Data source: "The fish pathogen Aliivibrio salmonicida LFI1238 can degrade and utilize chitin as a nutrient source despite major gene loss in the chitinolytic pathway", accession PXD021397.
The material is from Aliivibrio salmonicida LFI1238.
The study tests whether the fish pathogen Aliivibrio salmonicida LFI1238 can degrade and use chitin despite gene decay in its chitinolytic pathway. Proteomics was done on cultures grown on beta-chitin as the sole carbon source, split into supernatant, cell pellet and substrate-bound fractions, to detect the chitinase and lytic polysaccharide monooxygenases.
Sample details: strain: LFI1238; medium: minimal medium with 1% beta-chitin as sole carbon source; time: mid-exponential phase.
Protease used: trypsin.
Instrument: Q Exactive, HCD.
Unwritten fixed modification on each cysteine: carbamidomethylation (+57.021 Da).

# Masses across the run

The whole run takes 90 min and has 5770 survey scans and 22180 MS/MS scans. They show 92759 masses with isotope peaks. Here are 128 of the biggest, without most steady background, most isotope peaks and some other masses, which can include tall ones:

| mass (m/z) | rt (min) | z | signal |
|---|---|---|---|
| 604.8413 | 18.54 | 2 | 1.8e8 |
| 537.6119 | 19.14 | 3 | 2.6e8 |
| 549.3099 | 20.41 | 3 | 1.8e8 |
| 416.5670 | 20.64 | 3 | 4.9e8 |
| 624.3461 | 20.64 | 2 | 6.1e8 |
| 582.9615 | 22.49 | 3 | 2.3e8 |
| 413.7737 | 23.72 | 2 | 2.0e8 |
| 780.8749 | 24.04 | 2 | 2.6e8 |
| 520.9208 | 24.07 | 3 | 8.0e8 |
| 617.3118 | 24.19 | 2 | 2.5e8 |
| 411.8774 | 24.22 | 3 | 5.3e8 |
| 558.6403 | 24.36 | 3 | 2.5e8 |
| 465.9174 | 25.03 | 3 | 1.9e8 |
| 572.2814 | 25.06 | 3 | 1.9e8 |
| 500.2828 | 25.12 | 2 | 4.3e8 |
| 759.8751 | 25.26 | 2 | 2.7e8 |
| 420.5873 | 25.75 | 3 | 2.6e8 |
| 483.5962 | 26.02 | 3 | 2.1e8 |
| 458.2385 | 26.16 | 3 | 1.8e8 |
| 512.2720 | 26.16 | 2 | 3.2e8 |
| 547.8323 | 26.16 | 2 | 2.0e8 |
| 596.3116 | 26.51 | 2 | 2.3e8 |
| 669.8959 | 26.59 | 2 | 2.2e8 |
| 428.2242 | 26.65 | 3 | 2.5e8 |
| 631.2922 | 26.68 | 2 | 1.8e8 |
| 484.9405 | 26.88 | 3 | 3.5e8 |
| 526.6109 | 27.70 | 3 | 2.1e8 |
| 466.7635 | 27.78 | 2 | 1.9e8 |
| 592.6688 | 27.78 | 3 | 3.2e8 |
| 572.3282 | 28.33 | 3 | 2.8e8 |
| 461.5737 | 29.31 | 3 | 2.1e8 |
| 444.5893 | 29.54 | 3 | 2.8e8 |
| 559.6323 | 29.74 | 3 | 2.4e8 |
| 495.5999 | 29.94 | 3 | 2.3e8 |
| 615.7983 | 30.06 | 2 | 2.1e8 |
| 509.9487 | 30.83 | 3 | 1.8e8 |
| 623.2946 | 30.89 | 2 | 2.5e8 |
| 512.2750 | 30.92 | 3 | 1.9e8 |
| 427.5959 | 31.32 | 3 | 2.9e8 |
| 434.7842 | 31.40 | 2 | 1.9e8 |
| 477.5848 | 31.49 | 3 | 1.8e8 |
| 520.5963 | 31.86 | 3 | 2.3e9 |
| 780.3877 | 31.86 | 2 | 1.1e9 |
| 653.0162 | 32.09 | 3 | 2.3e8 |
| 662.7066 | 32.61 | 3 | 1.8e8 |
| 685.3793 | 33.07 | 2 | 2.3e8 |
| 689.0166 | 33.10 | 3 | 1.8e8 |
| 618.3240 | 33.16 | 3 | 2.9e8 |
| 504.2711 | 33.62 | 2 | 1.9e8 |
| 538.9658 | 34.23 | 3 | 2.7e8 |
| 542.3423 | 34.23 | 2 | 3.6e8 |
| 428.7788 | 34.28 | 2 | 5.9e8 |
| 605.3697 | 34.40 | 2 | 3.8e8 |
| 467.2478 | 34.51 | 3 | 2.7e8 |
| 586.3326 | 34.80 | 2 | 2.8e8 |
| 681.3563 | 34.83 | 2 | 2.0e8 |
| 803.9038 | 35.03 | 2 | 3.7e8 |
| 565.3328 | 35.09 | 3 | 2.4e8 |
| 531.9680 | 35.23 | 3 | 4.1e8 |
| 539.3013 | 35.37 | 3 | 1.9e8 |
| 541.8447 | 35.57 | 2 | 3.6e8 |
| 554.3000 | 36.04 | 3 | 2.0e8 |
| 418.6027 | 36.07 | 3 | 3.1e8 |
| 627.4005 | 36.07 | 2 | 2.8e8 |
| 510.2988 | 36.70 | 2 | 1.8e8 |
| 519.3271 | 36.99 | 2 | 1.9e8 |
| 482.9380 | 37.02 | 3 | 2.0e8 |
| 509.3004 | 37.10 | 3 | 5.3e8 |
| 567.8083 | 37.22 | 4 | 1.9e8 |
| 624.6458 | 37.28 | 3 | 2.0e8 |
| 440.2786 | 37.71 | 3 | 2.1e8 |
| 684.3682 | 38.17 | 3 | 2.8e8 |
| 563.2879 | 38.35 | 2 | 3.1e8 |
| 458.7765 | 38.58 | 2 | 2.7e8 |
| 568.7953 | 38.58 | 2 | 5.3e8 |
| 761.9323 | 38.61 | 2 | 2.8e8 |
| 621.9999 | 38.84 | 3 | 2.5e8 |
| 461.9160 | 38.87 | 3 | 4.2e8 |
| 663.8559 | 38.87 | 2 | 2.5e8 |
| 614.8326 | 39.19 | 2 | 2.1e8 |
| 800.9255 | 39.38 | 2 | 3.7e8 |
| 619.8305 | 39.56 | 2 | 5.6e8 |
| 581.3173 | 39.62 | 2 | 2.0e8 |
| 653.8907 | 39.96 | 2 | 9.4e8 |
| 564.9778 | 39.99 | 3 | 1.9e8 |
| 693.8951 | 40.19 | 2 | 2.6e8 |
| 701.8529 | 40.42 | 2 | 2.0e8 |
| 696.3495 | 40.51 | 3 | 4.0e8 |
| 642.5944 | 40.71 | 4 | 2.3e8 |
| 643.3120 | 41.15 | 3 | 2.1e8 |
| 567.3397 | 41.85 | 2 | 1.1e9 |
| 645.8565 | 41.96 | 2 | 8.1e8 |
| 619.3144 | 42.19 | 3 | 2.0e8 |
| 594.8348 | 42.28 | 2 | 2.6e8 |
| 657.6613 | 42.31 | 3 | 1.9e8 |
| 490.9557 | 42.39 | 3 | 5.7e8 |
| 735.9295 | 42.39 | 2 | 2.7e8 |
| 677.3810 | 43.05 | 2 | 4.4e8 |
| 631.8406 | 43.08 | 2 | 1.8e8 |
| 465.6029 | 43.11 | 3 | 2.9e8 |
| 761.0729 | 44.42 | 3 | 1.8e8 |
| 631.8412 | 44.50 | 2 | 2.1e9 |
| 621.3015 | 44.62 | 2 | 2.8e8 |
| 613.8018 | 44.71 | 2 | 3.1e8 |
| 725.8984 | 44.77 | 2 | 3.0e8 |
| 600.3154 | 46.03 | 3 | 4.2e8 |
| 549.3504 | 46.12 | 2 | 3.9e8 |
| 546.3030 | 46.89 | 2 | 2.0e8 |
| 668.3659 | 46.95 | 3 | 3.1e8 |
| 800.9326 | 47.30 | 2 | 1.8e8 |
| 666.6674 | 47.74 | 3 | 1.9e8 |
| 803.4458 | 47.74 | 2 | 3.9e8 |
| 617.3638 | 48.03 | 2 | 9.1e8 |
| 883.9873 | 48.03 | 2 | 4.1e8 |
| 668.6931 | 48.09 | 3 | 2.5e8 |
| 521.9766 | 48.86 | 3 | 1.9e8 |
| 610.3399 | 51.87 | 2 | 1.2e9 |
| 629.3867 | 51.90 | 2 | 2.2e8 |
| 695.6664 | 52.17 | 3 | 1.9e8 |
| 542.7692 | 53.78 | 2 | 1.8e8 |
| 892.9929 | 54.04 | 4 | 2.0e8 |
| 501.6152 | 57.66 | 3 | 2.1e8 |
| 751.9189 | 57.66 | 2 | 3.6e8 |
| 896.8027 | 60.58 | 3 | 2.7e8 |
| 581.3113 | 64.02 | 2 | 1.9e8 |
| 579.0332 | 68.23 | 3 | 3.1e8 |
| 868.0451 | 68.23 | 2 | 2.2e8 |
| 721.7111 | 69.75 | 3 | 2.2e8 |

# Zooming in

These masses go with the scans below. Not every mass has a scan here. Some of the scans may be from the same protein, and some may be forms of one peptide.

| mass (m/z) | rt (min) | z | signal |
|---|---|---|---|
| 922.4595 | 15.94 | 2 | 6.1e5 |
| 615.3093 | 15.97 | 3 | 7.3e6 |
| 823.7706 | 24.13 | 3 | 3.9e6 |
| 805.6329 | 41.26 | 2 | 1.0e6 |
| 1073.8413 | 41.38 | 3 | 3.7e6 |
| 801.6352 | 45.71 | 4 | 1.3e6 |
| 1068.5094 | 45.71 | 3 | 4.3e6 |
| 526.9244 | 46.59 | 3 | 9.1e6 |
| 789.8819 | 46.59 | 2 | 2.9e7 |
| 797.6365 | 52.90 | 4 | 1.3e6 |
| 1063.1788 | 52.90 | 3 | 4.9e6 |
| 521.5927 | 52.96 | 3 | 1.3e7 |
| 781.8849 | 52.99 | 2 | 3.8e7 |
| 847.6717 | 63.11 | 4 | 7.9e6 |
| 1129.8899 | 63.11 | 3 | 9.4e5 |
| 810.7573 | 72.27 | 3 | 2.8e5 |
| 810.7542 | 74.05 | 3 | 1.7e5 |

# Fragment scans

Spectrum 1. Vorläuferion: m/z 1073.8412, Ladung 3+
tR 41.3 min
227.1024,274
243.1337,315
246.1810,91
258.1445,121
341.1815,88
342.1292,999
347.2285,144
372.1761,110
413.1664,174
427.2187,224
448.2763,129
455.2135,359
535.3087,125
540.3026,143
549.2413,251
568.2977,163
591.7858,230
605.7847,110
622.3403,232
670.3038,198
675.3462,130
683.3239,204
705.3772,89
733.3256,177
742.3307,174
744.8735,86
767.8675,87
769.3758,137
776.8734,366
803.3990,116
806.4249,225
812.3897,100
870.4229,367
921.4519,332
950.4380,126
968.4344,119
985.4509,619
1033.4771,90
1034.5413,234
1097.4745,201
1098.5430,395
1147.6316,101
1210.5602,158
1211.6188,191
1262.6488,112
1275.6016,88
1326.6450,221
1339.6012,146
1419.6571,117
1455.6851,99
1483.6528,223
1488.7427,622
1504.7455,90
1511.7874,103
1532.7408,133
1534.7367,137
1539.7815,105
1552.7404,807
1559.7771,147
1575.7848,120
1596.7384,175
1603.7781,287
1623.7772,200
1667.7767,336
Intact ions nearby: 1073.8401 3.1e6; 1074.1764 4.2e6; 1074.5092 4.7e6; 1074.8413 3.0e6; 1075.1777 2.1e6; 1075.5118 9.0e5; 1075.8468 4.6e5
Identified fragments:
246.1810,y2
347.2285,y3
448.2763,y4
535.3087,y5
622.3403,y6
769.3758,y7
870.4229,y8
985.4509,y9
1098.5430,y10
1211.6188,y11
1326.6450,y12
1455.6851,y13
1552.7404,y14
776.8734,y14(2+)
1623.7772,y15
812.3897,y15(2+)
243.1337,b2
372.1761,b3
675.3462,b5
803.3990,b6
1097.4745,b8
549.2413,b8(2+)
1210.5602,b9
605.7847,b9(2+)
1339.6012,b10
670.3038,b10(2+)
1483.6528,b12
742.3307,b12(2+)
1596.7384,b13
1667.7767,b14
705.3772,y7-CH4SO
806.4249,y8-CH4SO
921.4519,y9-CH4SO
1034.5413,y10-CH4SO
1262.6488,y12-CH4SO
1488.7427,y14-CH4SO
1534.7367,y14-H2O
744.8735,y14-CH4SO(2+)
767.8675,y14-H2O(2+)
1559.7771,y15-CH4SO
733.3256,b12-H2O(2+)
227.1024,int PE
258.1445,int SGI
342.1292,int PED
413.1664,int APED
455.2135,int PEDL
568.2977,int PEDLL
683.3239,int PEDLLD
Possible sequences: {"LEEFRQMM(diox)IESGIAPEDLLDTM(ox)SSTTVK": "55%", "LEEFRQM(diox)MIESGIAPEDLLDTM(ox)SSTTVK": "35%"}
Localization is not certain.
Protein: DNA-binding protein (VSAL_I2145, B6EIG2)

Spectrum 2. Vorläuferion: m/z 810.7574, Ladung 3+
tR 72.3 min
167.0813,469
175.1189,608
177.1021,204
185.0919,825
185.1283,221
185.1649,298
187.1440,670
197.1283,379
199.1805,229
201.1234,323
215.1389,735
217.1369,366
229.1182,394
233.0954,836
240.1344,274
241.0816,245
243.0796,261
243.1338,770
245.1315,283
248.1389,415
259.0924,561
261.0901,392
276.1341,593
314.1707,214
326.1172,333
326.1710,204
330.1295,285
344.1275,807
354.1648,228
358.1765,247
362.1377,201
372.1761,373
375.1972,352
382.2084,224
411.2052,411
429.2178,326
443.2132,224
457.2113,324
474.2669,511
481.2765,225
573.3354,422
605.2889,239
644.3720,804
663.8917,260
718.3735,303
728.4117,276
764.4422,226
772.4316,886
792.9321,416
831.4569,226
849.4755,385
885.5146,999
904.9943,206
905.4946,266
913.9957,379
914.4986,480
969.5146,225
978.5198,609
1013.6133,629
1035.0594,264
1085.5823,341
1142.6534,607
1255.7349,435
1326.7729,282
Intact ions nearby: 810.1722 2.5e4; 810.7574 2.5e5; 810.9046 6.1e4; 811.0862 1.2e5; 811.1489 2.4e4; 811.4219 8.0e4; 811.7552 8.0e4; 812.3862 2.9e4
Identified fragments:
175.1189,y1
375.1972,y3
474.2669,y4
573.3354,y5
644.3720,y6
772.4316,y7
885.5146,y8
1013.6133,y9
1142.6534,y10
1255.7349,y11
1326.7729,y12
663.8917,y12(2+)
728.4117,y13(2+)
792.9321,y14(2+)
849.4755,y15(2+)
913.9957,y16(2+)
978.5198,y17(2+)
1035.0594,y18(2+)
1085.5823,y19(2+)
261.0901,b2
362.1377,b3
904.9943,y16-H2O(2+)
969.5146,y17-H2O(2+)
243.0796,b2-H2O
344.1275,b3-H2O
457.2113,b4-H2O
233.0954,a2
185.1283,int AL
187.1440,int TL-CO
197.1283,int TL-H2O
215.1389,int TL
241.0816,int EQ(deam)-H2O
243.1338,int LE
259.0924,int EQ(deam)
314.1707,int EAL
330.1295,int EEA
354.1648,int LEQ(deam)-H2O
372.1761,int LEQ(deam)
443.2132,int LEEA
905.4946,y16-H2O(2+) M+1
914.4986,y16(2+) M+1
Possible sequences: {"EMTLEQ(deam)LEEALEKLQAVVAER": "90%"}
Protein: DNA-binding protein (VSAL_I2145, B6EIG2)

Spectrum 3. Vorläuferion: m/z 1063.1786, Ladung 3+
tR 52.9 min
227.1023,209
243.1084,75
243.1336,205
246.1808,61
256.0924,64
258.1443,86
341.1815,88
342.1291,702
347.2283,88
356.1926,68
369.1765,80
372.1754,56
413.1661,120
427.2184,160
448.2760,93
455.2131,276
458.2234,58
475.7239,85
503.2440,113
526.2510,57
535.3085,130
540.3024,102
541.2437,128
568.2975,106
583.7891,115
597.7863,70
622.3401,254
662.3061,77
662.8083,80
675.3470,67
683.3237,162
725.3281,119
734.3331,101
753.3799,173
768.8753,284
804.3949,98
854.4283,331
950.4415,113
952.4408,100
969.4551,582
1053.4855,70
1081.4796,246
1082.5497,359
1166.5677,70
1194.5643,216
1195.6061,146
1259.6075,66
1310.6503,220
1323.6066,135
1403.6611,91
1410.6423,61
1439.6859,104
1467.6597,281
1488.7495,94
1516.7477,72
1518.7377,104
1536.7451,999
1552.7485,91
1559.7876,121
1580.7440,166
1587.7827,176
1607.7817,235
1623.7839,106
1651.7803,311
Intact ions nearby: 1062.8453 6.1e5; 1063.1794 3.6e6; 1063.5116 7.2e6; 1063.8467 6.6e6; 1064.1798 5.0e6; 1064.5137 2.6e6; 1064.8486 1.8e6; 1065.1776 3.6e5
Identified fragments:
246.1808,y2
347.2283,y3
448.2760,y4
535.3085,y5
622.3401,y6
753.3799,y7
854.4283,y8
969.4551,y9
1310.6503,y12
1439.6859,y13
1536.7451,y14
768.8753,y14(2+)
1607.7817,y15
804.3949,y15(2+)
243.1336,b2
372.1754,b3
675.3470,b5
950.4415,b7
475.7239,b7(2+)
1081.4796,b8
541.2437,b8(2+)
1194.5643,b9
597.7863,b9(2+)
1323.6066,b10
662.3061,b10(2+)
1410.6423,b11
1467.6597,b12
734.3331,b12(2+)
1580.7440,b13
1651.7803,b14
1518.7377,y14-H2O
1259.6075,b10-CH4SO
1403.6611,b12-CH4SO
725.3281,b12-H2O(2+)
1516.7477,b13-CH4SO
1587.7827,b14-CH4SO
1053.4855,a8
1166.5677,a9
1552.7485,a13
1623.7839,a14
227.1023,int PE
258.1443,int SGI
342.1291,int PED
413.1661,int APED
455.2131,int PEDL
568.2975,int PEDLL
683.3237,int PEDLLD
662.8083,b10(2+) M+1
Possible sequences: {"LEEFRQM(ox)MIESGIAPEDLLDTMSSTTVK": "98%"}
Protein: DNA-binding protein (VSAL_I2145, B6EIG2)

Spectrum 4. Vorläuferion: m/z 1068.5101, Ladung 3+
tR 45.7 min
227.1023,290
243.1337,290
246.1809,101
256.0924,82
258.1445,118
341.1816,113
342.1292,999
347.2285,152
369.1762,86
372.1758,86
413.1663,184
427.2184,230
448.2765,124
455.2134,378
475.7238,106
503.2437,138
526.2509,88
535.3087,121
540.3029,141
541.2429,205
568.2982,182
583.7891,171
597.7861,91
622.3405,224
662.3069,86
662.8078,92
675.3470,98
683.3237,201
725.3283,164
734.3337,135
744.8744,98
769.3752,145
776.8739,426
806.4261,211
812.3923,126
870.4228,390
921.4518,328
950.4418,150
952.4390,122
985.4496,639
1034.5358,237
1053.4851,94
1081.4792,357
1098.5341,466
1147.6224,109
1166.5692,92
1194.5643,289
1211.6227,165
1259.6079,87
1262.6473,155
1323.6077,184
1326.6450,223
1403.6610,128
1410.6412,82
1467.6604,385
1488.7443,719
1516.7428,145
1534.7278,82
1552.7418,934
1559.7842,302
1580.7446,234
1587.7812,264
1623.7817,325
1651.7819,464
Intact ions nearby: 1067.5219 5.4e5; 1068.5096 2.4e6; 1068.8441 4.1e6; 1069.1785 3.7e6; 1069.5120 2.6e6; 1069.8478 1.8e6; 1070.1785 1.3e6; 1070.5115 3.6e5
Relative to scan 3, the neutral mass is about 15.99 Da heavier. Recurring here: scan 3's b12(2+), b13, b14, y2, y3, y4, y5 and y6. Moved by the same mass: that scan's y7 to 769.3752, y8 to 870.4228, y9 to 985.4496, y12 to 1326.6450, y14 to 1552.7418.
Identified fragments:
246.1809,y2
347.2285,y3
448.2765,y4
535.3087,y5
622.3405,y6
769.3752,y7
870.4228,y8
985.4496,y9
1098.5341,y10
1211.6227,y11
1326.6450,y12
1552.7418,y14
776.8739,y14(2+)
1623.7817,y15
812.3923,y15(2+)
243.1337,b2
372.1758,b3
675.3470,b5
950.4418,b7
475.7238,b7(2+)
1081.4792,b8
541.2429,b8(2+)
1194.5643,b9
597.7861,b9(2+)
1323.6077,b10
662.3069,b10(2+)
1410.6412,b11
1467.6604,b12
734.3337,b12(2+)
1580.7446,b13
1651.7819,b14
806.4261,y8-CH4SO
921.4518,y9-CH4SO
1034.5358,y10-CH4SO
1147.6224,y11-CH4SO
1262.6473,y12-CH4SO
1488.7443,y14-CH4SO
1534.7278,y14-H2O
744.8744,y14-CH4SO(2+)
1559.7842,y15-CH4SO
1259.6079,b10-CH4SO
1403.6610,b12-CH4SO
725.3283,b12-H2O(2+)
1516.7428,b13-CH4SO
1587.7812,b14-CH4SO
1053.4851,a8
1166.5692,a9
227.1023,int PE
258.1445,int SGI
342.1292,int PED
413.1663,int APED
455.2134,int PEDL
568.2982,int PEDLL
683.3237,int PEDLLD
662.8078,b10(2+) M+1
Possible sequences: {"LEEFRQM(ox)MIESGIAPEDLLDTM(ox)SSTTVK": "98%"}
Protein: DNA-binding protein (VSAL_I2145, B6EIG2)

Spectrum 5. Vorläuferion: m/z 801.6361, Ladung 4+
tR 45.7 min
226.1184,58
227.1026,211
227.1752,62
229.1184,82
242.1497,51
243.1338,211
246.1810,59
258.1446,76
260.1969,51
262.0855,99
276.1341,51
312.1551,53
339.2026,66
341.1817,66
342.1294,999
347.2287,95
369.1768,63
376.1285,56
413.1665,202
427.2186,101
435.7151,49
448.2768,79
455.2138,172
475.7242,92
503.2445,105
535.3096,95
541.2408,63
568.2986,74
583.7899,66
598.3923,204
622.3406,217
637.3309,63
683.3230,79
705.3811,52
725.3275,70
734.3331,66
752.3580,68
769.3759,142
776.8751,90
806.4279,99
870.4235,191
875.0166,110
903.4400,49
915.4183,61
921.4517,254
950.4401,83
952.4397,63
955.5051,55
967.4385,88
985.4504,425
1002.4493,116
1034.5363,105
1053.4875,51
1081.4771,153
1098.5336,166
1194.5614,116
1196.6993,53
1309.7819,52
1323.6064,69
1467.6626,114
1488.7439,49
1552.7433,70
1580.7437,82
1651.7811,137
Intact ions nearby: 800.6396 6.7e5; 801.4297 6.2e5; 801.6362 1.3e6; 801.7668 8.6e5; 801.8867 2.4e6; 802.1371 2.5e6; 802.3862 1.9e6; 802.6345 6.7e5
Same neutral mass as scan 4, in a different charge state and at about the same time. Recurring here: that scan's y5, y6, y7, y8, y9, y10, y14 and y14(2+).
Identified fragments:
246.1810,y2
347.2287,y3
448.2768,y4
535.3096,y5
622.3406,y6
769.3759,y7
870.4235,y8
435.7151,y8(2+)
985.4504,y9
1098.5336,y10
1552.7433,y14
776.8751,y14(2+)
243.1338,b2
950.4401,b7
475.7242,b7(2+)
1081.4771,b8
541.2408,b8(2+)
1194.5614,b9
1323.6064,b10
1467.6626,b12
734.3331,b12(2+)
1580.7437,b13
1651.7811,b14
1053.4875,b18(2+)
705.3811,y7-CH4SO
806.4279,y8-CH4SO
921.4517,y9-CH4SO
967.4385,y9-H2O
1034.5363,y10-CH4SO
1488.7439,y14-CH4SO
725.3275,b12-H2O(2+)
227.1026,int PE
227.1752,int LL
229.1184,int DL
242.1497,int GIA
258.1446,int SGI
339.2026,int GIAP
342.1294,int PED
413.1665,int APED
455.2138,int PEDL
568.2986,int PEDLL
683.3230,int PEDLLD
Possible sequences: {"LEEFRQM(ox)MIESGIAPEDLLDTM(ox)SSTTVK": "98%"}
Protein: DNA-binding protein (VSAL_I2145, B6EIG2)

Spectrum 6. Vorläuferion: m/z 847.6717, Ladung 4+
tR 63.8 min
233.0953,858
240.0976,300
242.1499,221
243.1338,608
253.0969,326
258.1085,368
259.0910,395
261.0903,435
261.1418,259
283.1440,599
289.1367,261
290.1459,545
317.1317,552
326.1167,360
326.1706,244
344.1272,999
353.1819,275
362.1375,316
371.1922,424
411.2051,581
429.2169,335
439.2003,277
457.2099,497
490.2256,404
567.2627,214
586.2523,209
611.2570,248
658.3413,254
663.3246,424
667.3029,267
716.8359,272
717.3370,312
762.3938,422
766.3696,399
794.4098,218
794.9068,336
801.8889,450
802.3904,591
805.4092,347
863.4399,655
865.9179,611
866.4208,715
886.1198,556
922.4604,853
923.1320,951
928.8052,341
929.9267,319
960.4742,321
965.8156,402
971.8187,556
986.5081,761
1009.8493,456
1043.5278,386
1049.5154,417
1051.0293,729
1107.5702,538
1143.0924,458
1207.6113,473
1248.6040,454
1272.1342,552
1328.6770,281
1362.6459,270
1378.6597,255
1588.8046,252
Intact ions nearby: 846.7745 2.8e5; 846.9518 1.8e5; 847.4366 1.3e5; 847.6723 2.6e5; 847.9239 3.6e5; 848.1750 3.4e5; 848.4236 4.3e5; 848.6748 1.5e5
Identified fragments:
290.1459,y2
490.2256,y4
567.2627,y9(2+)
667.3029,y11(2+)
716.8359,y12(2+)
766.3696,y13(2+)
801.8889,y14(2+)
865.9179,y15(2+)
922.4604,y16(2+)
986.5081,y17(2+)
1051.0293,y18(2+)
1107.5702,y19(2+)
1143.0924,y20(2+)
762.3938,y20(3+)
1207.6113,y21(2+)
805.4092,y21(3+)
1272.1342,y22(2+)
1328.6770,y23(2+)
886.1198,y23(3+)
928.8052,y24(3+)
971.8187,y25(3+)
261.0903,b2
362.1375,b3
344.1272,b3-H2O
457.2099,b4-H2O
586.2523,b5-H2O
233.0953,a2
240.0976,int EQ-H2O
242.1499,int QL
243.1338,int LE
258.1085,int EQ
259.0910,int EE
353.1819,int LEQ-H2O
371.1922,int LEQ
717.3370,y12(2+) M+1
802.3904,y14(2+) M+1
866.4208,y15(2+) M+1
Possible sequences: {"EMTLEQLEEALEKLQAVVAERQETEAEDR": "99%"}
Protein: DNA-binding protein (VSAL_I2145, B6EIG2)

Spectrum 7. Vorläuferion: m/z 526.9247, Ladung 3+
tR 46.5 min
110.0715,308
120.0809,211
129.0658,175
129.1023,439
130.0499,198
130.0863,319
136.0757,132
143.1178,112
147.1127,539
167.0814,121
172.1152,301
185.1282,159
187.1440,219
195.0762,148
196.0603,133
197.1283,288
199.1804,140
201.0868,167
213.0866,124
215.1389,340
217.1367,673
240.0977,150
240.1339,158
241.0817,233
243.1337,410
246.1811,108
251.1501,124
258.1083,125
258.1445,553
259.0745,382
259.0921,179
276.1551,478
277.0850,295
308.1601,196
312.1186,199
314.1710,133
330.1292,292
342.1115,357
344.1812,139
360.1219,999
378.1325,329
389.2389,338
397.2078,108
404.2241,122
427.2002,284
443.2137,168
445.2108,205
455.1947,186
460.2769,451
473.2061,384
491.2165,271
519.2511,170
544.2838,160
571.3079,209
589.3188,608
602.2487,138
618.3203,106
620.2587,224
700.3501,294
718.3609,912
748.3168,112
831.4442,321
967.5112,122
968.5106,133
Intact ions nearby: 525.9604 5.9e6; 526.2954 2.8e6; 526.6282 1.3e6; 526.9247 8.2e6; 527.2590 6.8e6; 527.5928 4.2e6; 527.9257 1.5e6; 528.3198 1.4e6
Identified fragments:
147.1127,y1
276.1551,y2
389.2389,y3
460.2769,y4
589.3188,y5
718.3609,y6
831.4442,y7
277.0850,b2
378.1325,b3
491.2165,b4
620.2587,b5
748.3168,b6
129.1023,y1-H2O
130.0863,y1-NH3
258.1445,y2-H2O
571.3079,y5-H2O
700.3501,y6-H2O
213.0866,b2-CH4SO
259.0745,b2-H2O
360.1219,b3-H2O
473.2061,b4-H2O
602.2487,b5-H2O
185.1282,int AL
187.1440,int TL-CO
197.1283,int TL-H2O
201.0868,int EA
215.1389,int TL
240.0977,int EQ-H2O
241.0817,int EE-H2O
243.1337,int LE
258.1083,int EQ
259.0921,int EE
312.1186,int EEA-H2O
314.1710,int EAL
330.1292,int EEA
344.1812,int TLE
443.2137,int LEEA
Possible sequences: {"EM(ox)TLEQLEEALEK": "99%"}
Protein: DNA-binding protein (VSAL_I2145, B6EIG2)

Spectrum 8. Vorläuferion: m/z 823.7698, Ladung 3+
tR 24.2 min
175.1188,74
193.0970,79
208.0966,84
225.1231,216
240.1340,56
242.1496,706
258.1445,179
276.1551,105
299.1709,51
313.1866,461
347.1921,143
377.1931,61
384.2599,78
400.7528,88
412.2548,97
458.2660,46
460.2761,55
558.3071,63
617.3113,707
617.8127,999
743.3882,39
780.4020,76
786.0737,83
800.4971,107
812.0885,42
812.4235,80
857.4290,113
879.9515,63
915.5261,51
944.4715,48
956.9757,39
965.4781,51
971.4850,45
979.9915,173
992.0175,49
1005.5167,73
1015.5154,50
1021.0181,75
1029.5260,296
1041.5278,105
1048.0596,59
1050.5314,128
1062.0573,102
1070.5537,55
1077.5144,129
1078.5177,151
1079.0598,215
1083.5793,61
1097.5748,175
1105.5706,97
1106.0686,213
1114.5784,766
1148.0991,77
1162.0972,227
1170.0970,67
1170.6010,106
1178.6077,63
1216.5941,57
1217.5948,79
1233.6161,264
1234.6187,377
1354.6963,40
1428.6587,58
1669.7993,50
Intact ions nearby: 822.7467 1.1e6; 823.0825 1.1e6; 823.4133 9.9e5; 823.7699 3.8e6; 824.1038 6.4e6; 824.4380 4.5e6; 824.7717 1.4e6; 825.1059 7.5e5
Identified fragments:
276.1551,y2
347.1921,y3
460.2761,y4
800.4971,y7
400.7528,y7(2+)
915.5261,y8
458.2660,y8(2+)
558.3071,y10(2+)
879.9515,y15(2+)
944.4715,y16(2+)
979.9915,y17(2+)
1029.5260,y18(2+)
1079.0598,y19(2+)
1114.5784,y20(2+)
743.3882,y20(3+)
1178.6077,y21(2+)
786.0737,y21(3+)
242.1496,b2
313.1866,b3
412.2548,b4
1354.6963,b12
1669.7993,b15
1005.5167,b18(2+)
1062.0573,b19(2+)
1097.5748,b20(2+)
1162.0972,b21(2+)
258.1445,y2-H2O
971.4850,y17-NH3(2+)
1021.0181,y18-NH3(2+)
1070.5537,y19-NH3(2+)
1105.5706,y20-H2O(2+)
1106.0686,y20-NH3(2+)
1170.0970,y21-NH3(2+)
225.1231,b2-NH3
384.2599,a4
299.1709,int QAV
1170.6010,y21-NH3(2+) M+1
Possible sequences: {"LQAVVAERQETEAEDRALLAEK": "99%"}
Protein: DNA-binding protein (VSAL_I2145, B6EIG2)

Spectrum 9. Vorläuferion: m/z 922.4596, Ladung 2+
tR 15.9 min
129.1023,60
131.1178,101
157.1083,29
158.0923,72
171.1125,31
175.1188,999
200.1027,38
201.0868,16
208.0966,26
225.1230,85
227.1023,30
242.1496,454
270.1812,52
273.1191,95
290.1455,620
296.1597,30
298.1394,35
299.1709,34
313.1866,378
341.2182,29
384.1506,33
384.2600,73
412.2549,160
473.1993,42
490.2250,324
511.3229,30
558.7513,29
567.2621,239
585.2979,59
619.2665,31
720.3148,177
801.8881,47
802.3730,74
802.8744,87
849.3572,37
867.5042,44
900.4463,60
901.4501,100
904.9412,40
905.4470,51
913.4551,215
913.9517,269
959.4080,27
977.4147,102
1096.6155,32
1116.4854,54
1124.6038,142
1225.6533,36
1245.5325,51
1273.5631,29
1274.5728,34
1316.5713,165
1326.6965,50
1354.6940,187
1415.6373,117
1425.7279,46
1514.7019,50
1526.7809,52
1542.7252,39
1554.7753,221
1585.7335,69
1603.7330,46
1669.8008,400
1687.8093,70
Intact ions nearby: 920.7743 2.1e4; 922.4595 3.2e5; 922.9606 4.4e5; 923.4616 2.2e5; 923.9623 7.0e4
Relative to scan 8, this peptide measures about 625.38 Da lighter. Shared peaks include scan 8's b2, b3, b4, b12 and b15. Moved by the same mass, divided by the ion's charge: that scan's y7 to 175.1188 (y1 here), y8 to 290.1455 (y2 here), y15(2+) to 567.2621 (y9(2+) here), y20(2+) to 801.8881 (y14(2+) here).
Identified fragments:
175.1188,y1
290.1455,y2
490.2250,y4
619.2665,y5
720.3148,y6
849.3572,y7
977.4147,y8
567.2621,y9(2+)
801.8881,y14(2+)
242.1496,b2
313.1866,b3
412.2549,b4
511.3229,b5
867.5042,b8
1124.6038,b10
1225.6533,b11
1354.6940,b12
1425.7279,b13
1554.7753,b14
1669.8008,b15
157.1083,y1-H2O
158.0923,y1-NH3
273.1191,y2-NH3
473.1993,y4-NH3
959.4080,y8-H2O
1116.4854,y9-NH3
558.7513,y9-NH3(2+)
1245.5325,y10-NH3
1316.5713,y11-NH3
1415.6373,y12-NH3
1514.7019,y13-NH3
1585.7335,y14-NH3
225.1230,b2-NH3
296.1597,b3-NH3
384.2600,a4
1096.6155,a10
1326.6965,a12
1526.7809,a14
913.4551,prec-H2O(2+)
913.9517,prec-NH3(2+)
171.1125,int AV
200.1027,int QA
201.0868,int AE
270.1812,int AVV
299.1709,int QAV
341.2182,int AVVA
Possible sequences: {"LQAVVAERQETEAEDR": "99%"}
Protein: DNA-binding protein (VSAL_I2145, B6EIG2)

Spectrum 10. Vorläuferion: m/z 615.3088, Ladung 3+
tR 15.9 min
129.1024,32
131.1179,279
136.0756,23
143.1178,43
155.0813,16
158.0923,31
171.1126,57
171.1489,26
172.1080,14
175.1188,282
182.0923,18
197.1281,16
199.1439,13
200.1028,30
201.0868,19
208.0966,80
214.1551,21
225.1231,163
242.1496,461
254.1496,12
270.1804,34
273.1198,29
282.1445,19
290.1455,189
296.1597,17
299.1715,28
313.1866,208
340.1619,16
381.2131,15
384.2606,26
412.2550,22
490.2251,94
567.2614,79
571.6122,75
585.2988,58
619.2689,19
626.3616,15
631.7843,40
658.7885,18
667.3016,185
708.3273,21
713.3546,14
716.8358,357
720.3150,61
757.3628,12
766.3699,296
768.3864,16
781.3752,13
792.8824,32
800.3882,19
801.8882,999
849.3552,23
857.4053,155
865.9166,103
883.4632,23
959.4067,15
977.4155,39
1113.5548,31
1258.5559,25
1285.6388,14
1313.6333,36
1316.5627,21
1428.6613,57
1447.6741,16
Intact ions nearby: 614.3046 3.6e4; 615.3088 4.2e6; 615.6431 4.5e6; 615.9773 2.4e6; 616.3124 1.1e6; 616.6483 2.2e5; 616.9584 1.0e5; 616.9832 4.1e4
The same neutral mass as scan 9, at another charge and at about the same time. The peaks in common include scan 9's y2, y4, y5, y6, y7, y8, y9(2+) and y14(2+).
Identified fragments:
175.1188,y1
290.1455,y2
490.2251,y4
619.2689,y5
720.3150,y6
849.3552,y7
977.4155,y8
567.2614,y9(2+)
631.7843,y10(2+)
667.3016,y11(2+)
716.8358,y12(2+)
766.3699,y13(2+)
801.8882,y14(2+)
865.9166,y15(2+)
242.1496,b2
313.1866,b3
412.2550,b4
158.0923,y1-NH3
273.1198,y2-NH3
959.4067,y8-H2O
1316.5627,y11-NH3
658.7885,y11-NH3(2+)
708.3273,y12-NH3(2+)
757.3628,y13-H2O(2+)
792.8824,y14-H2O(2+)
857.4053,y15-NH3(2+)
225.1231,b2-NH3
296.1597,b3-NH3
214.1551,a2
384.2606,a4
143.1178,int AV-CO
171.1126,int AV
171.1489,int VV-CO
172.1080,int QA-CO
199.1439,int VV
200.1028,int QA
201.0868,int AE
270.1804,int AVV
299.1715,int QAV
Possible sequences: {"LQAVVAERQETEAEDR": "99%"}
Protein: DNA-binding protein (VSAL_I2145, B6EIG2)

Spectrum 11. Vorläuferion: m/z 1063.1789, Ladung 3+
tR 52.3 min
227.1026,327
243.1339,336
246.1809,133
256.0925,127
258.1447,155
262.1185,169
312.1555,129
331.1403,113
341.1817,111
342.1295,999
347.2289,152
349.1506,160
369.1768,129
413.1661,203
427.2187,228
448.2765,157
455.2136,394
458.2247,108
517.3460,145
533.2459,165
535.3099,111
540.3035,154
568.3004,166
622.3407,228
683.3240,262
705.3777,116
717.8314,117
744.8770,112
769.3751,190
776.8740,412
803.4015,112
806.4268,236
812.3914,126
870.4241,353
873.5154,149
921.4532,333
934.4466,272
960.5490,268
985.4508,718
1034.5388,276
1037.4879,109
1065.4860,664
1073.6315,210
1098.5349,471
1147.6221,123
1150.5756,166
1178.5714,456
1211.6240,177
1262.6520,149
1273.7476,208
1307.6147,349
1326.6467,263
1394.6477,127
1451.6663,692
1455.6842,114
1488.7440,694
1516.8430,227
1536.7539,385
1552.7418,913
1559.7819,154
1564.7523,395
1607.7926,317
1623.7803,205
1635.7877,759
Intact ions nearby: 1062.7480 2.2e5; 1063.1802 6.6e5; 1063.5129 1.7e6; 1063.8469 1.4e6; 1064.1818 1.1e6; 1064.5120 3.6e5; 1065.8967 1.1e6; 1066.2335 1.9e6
The same precursor as scan 3. A modification may sit on another residue here, which would move the fragments between the two sites. The peaks in common include that scan's b2, y2, y3, y4, y5 and y6.
Identified fragments:
246.1809,y2
347.2289,y3
448.2765,y4
535.3099,y5
622.3407,y6
769.3751,y7
870.4241,y8
985.4508,y9
1098.5349,y10
1211.6240,y11
1326.6467,y12
1455.6842,y13
1552.7418,y14
776.8740,y14(2+)
1623.7803,y15
812.3914,y15(2+)
243.1339,b2
803.4015,b6
934.4466,b7
1065.4860,b8
533.2459,b8(2+)
1178.5714,b9
1307.6147,b10
1394.6477,b11
1451.6663,b12
1564.7523,b13
1635.7877,b14
705.3777,y7-CH4SO
806.4268,y8-CH4SO
921.4532,y9-CH4SO
1034.5388,y10-CH4SO
1147.6221,y11-CH4SO
1262.6520,y12-CH4SO
1488.7440,y14-CH4SO
744.8770,y14-CH4SO(2+)
1559.7819,y15-CH4SO
1037.4879,a8
1150.5756,a9
1536.7539,a13
1607.7926,a14
227.1026,int PE
258.1447,int SGI
342.1295,int PED
413.1661,int APED
455.2136,int PEDL
568.3004,int PEDLL
683.3240,int PEDLLD
Possible sequences: {"LEEFRQMMIESGIAPEDLLDTM(ox)SSTTVK": "99%"}
Protein: DNA-binding protein (VSAL_I2145, B6EIG2)
Likely interfering peptide: FNSFINESLLSGAIDTLKR (2+), giving b2 262.1185, b3 349.1506, y4 517.3460, y8 873.5154, y9 960.5490, y10 1073.6315, y12 1273.7476, y14 1516.8430

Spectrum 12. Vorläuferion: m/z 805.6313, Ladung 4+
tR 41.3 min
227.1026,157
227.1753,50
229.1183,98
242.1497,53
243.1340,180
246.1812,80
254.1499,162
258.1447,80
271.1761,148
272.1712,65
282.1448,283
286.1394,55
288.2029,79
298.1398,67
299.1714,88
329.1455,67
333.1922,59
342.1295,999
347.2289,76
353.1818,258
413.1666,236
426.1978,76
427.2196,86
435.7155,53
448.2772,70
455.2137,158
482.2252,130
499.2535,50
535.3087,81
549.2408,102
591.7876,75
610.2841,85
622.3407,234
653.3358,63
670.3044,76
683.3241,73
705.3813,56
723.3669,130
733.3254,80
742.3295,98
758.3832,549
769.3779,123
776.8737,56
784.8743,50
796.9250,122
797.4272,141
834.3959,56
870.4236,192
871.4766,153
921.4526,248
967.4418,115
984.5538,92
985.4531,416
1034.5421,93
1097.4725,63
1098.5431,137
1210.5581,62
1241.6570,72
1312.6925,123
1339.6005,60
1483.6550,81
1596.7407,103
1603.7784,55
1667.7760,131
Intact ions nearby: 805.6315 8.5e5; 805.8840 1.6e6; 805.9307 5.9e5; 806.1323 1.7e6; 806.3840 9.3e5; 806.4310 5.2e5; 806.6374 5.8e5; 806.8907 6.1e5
Identified fragments:
246.1812,y2
347.2289,y3
448.2772,y4
535.3087,y5
622.3407,y6
769.3779,y7
870.4236,y8
435.7155,y8(2+)
985.4531,y9
1098.5431,y10
776.8737,y14(2+)
243.1340,b2
1097.4725,b8
549.2408,b8(2+)
1210.5581,b9
1339.6005,b10
670.3044,b10(2+)
1483.6550,b12
742.3295,b12(2+)
1596.7407,b13
1667.7760,b14
834.3959,b14(2+)
705.3813,y7-CH4SO
921.4526,y9-CH4SO
967.4418,y9-H2O
1034.5421,y10-CH4SO
733.3254,b12-H2O(2+)
242.1497,int GIA
258.1447,int SGI
298.1398,int APE
342.1295,int PED
413.1666,int APED
455.2137,int PEDL
683.3241,int PEDLLD
Possible sequences: {"LEEFRQMM(diox)IESGIAPEDLLDTM(ox)SSTTVK": "45%", "LEEFRQM(diox)MIESGIAPEDLLDTM(ox)SSTTVK": "40%"}
Localization is not certain.
Protein: DNA-binding protein (VSAL_I2145, B6EIG2)

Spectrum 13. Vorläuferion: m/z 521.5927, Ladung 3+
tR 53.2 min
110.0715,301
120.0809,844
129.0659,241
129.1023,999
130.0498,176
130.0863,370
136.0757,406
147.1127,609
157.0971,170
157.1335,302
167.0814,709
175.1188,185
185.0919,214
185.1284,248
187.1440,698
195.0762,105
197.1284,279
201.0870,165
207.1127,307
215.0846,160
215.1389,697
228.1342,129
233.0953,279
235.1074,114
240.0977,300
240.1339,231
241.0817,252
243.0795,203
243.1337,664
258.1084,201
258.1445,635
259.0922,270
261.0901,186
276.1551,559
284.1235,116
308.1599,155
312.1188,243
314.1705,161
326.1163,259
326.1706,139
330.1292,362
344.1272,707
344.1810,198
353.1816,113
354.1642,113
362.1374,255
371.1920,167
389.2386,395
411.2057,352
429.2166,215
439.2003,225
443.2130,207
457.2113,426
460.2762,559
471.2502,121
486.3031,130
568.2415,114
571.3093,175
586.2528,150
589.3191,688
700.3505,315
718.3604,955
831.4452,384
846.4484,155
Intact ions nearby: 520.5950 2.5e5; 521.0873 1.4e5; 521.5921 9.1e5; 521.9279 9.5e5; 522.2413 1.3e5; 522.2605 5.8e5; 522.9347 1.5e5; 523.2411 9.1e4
Compared with scan 7, this peptide measures about 16.00 Da lighter. The peaks in common include that scan's y1, y2, y3, y4, y5, y6 and y7. Moved by the same mass: that scan's b2 to 261.0901, b3 to 362.1374.
Identified fragments:
147.1127,y1
276.1551,y2
389.2386,y3
460.2762,y4
589.3191,y5
718.3604,y6
831.4452,y7
261.0901,b2
362.1374,b3
129.1023,y1-H2O
130.0863,y1-NH3
258.1445,y2-H2O
571.3093,y5-H2O
700.3505,y6-H2O
471.2502,y8-H2O(2+)
243.0795,b2-H2O
344.1272,b3-H2O
457.2113,b4-H2O
586.2528,b5-H2O
233.0953,a2
312.1188,int EEA-H2O
314.1705,int EAL
326.1706,int TLE-H2O
330.1292,int EEA
344.1810,int TLE
353.1816,int LEQ-H2O
371.1920,int LEQ
443.2130,int LEEA
Possible sequences: {"EMTLEQLEEALEK": "99%"}
Protein: DNA-binding protein (VSAL_I2145, B6EIG2)

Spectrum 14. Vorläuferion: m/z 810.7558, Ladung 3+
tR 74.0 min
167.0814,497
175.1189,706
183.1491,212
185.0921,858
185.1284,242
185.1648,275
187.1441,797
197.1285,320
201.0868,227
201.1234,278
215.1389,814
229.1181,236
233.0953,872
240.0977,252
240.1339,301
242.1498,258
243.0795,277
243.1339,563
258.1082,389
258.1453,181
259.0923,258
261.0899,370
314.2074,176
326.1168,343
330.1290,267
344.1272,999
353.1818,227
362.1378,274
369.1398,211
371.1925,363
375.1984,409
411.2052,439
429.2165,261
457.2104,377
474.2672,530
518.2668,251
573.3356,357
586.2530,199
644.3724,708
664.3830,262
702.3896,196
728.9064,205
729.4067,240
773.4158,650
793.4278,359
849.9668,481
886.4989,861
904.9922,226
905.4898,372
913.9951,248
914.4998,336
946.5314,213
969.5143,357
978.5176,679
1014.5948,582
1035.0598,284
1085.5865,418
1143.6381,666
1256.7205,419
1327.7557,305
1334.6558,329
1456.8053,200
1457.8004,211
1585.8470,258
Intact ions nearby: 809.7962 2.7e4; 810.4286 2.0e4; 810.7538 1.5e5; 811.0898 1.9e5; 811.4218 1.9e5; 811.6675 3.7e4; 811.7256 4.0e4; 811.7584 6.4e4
Same precursor as scan 2, but 2 min later. A modification may sit on another residue here, which would move the fragments between the two sites. Shared peaks include that scan's y3, y4, y5, y6, y16(2+), y17(2+), y18(2+) and y19(2+).
Identified fragments:
175.1189,y1
375.1984,y3
474.2672,y4
573.3356,y5
644.3724,y6
773.4158,y7
886.4989,y8
1014.5948,y9
1143.6381,y10
1256.7205,y11
1327.7557,y12
664.3830,y12(2+)
1456.8053,y13
728.9064,y13(2+)
1585.8470,y14
793.4278,y14(2+)
849.9668,y15(2+)
913.9951,y16(2+)
978.5176,y17(2+)
1035.0598,y18(2+)
1085.5865,y19(2+)
261.0899,b2
362.1378,b3
904.9922,y16-H2O(2+)
905.4898,y16-NH3(2+)
969.5143,y17-H2O(2+)
243.0795,b2-H2O
344.1272,b3-H2O
457.2104,b4-H2O
586.2530,b5-H2O
233.0953,a2
185.1284,int AL
187.1441,int TL-CO
197.1285,int TL-H2O
201.0868,int EA
215.1389,int TL
240.0977,int EQ-H2O
240.1339,int EK-H2O
242.1498,int QL
243.1339,int LE
258.1082,int EQ
258.1453,int EK
259.0923,int EE
330.1290,int EEA
353.1818,int LEQ-H2O
371.1925,int LEQ
729.4067,y13(2+) M+1
914.4998,y16(2+) M+1
1457.8004,y13 M+1
Possible sequences: {"EMTLEQLEEALEKLQ(deam)AVVAER": "99%"}
Protein: DNA-binding protein (VSAL_I2145, B6EIG2)

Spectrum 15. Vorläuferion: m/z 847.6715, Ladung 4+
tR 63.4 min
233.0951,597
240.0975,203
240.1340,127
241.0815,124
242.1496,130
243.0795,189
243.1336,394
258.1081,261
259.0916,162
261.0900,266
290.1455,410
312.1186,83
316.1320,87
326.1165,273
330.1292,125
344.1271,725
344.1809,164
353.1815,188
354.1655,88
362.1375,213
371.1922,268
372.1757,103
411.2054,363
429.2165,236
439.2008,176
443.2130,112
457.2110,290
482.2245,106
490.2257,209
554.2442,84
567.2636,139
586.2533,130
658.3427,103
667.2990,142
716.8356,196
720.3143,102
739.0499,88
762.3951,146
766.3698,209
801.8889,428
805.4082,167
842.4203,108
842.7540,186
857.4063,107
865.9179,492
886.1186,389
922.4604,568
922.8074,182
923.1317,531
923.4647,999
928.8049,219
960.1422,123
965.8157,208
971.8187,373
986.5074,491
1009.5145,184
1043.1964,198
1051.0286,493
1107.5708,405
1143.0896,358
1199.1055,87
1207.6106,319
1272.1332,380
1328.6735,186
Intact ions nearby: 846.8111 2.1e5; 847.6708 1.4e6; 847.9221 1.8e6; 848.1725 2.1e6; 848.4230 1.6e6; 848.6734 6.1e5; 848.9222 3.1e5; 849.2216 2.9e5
Same precursor as scan 6 and at about the same time. Recurring here: scan 6's y20(3+), y21(2+), y21(3+), y22(2+), y23(2+), y23(3+), y24(3+) and y25(3+).
Identified fragments:
290.1455,y2
490.2257,y4
720.3143,y6
567.2636,y9(2+)
667.2990,y11(2+)
716.8356,y12(2+)
766.3698,y13(2+)
801.8889,y14(2+)
865.9179,y15(2+)
922.4604,y16(2+)
986.5074,y17(2+)
1051.0286,y18(2+)
1107.5708,y19(2+)
1143.0896,y20(2+)
762.3951,y20(3+)
1207.6106,y21(2+)
805.4082,y21(3+)
1272.1332,y22(2+)
1328.6735,y23(2+)
886.1186,y23(3+)
928.8049,y24(3+)
971.8187,y25(3+)
1009.5145,y26(3+)
1043.1964,y27(3+)
261.0900,b2
362.1375,b3
857.4063,y15-NH3(2+)
1199.1055,y21-NH3(2+)
243.0795,b2-H2O
344.1271,b3-H2O
457.2110,b4-H2O
586.2533,b5-H2O
233.0951,a2
240.0975,int EQ-H2O
241.0815,int EE-H2O
242.1496,int QL
243.1336,int LE
258.1081,int EQ
259.0916,int EE
312.1186,int EEA-H2O
330.1292,int EEA
344.1809,int TLE
353.1815,int LEQ-H2O
354.1655,int LEE-H2O
371.1922,int LEQ
372.1757,int LEE
443.2130,int LEEA
Possible sequences: {"EMTLEQLEEALEKLQAVVAERQETEAEDR": "99%"}
Protein: DNA-binding protein (VSAL_I2145, B6EIG2)

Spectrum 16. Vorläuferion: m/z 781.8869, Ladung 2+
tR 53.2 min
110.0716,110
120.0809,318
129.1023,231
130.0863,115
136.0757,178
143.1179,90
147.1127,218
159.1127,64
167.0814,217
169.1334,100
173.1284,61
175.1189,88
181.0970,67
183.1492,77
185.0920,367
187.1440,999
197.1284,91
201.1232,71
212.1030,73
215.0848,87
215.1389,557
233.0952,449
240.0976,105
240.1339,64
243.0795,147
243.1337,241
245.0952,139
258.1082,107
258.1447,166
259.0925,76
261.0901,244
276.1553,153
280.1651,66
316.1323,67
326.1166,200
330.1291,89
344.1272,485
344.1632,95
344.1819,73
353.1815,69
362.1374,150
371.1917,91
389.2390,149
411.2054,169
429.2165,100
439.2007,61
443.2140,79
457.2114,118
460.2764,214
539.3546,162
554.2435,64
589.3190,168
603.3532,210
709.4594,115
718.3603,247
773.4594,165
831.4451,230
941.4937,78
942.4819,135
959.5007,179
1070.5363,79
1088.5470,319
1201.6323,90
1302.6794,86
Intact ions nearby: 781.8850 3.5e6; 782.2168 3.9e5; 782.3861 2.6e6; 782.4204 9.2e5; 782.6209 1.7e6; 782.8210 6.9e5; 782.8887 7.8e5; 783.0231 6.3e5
The same neutral mass as scan 13, at another charge and at about the same time. The peaks in common include scan 13's b3, y1, y2, y3, y4, y5, y6 and y7.
Identified fragments:
147.1127,y1
276.1553,y2
389.2390,y3
460.2764,y4
589.3190,y5
718.3603,y6
831.4451,y7
959.5007,y8
1088.5470,y9
1201.6323,y10
1302.6794,y11
261.0901,b2
362.1374,b3
129.1023,y1-H2O
130.0863,y1-NH3
258.1447,y2-H2O
941.4937,y8-H2O
942.4819,y8-NH3
1070.5363,y9-H2O
243.0795,b2-H2O
344.1272,b3-H2O
457.2114,b4-H2O
233.0952,a2
330.1291,int EEA
344.1819,int TLE
353.1815,int LEQ-H2O
371.1917,int LEQ
443.2140,int LEEA
Possible sequences: {"EMTLEQLEEALEK": "99%"}
Protein: DNA-binding protein (VSAL_I2145, B6EIG2)

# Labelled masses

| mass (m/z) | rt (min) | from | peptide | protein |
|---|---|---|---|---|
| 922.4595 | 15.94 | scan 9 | LQAVVAERQETEAEDR | DNA-binding protein (B6EIG2) |
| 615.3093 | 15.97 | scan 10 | LQAVVAERQETEAEDR | DNA-binding protein (B6EIG2) |
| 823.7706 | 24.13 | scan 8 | LQAVVAERQETEAEDRALLAEK | DNA-binding protein (B6EIG2) |
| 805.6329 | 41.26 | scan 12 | LEEFRQMM(diox)IESGIAPEDLLDTM(ox)SSTTVK (site uncertain) | DNA-binding protein (B6EIG2) |
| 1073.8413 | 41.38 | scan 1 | LEEFRQMM(diox)IESGIAPEDLLDTM(ox)SSTTVK (site uncertain) | DNA-binding protein (B6EIG2) |
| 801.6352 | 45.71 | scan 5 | LEEFRQM(ox)MIESGIAPEDLLDTM(ox)SSTTVK | DNA-binding protein (B6EIG2) |
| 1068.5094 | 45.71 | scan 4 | LEEFRQM(ox)MIESGIAPEDLLDTM(ox)SSTTVK | DNA-binding protein (B6EIG2) |
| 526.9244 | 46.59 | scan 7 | EM(ox)TLEQLEEALEK | DNA-binding protein (B6EIG2) |
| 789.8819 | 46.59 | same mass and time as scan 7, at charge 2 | EM(ox)TLEQLEEALEK | DNA-binding protein (B6EIG2) |
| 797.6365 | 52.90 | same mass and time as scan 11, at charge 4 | LEEFRQMMIESGIAPEDLLDTM(ox)SSTTVK | DNA-binding protein (B6EIG2) |
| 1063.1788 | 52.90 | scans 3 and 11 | LEEFRQMMIESGIAPEDLLDTM(ox)SSTTVK | DNA-binding protein (B6EIG2) |
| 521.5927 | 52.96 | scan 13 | EMTLEQLEEALEK | DNA-binding protein (B6EIG2) |
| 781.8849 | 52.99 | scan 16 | EMTLEQLEEALEK | DNA-binding protein (B6EIG2) |
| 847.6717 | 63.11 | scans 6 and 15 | EMTLEQLEEALEKLQAVVAERQETEAEDR | DNA-binding protein (B6EIG2) |
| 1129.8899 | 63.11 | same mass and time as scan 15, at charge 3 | EMTLEQLEEALEKLQAVVAERQETEAEDR | DNA-binding protein (B6EIG2) |
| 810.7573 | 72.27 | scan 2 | EMTLEQ(deam)LEEALEKLQAVVAER | DNA-binding protein (B6EIG2) |
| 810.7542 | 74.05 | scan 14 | EMTLEQLEEALEKLQ(deam)AVVAER | DNA-binding protein (B6EIG2) |

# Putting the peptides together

- Scans 1, 2, 3, 4, 5, 6, 7, 8, 9, 10, 11, 12, 13, 14, 15 and 16: 6 peptides of DNA-binding protein (VSAL_I2145, B6EIG2). These scans cover residues 23-57 and 61-88 of its 137 residues.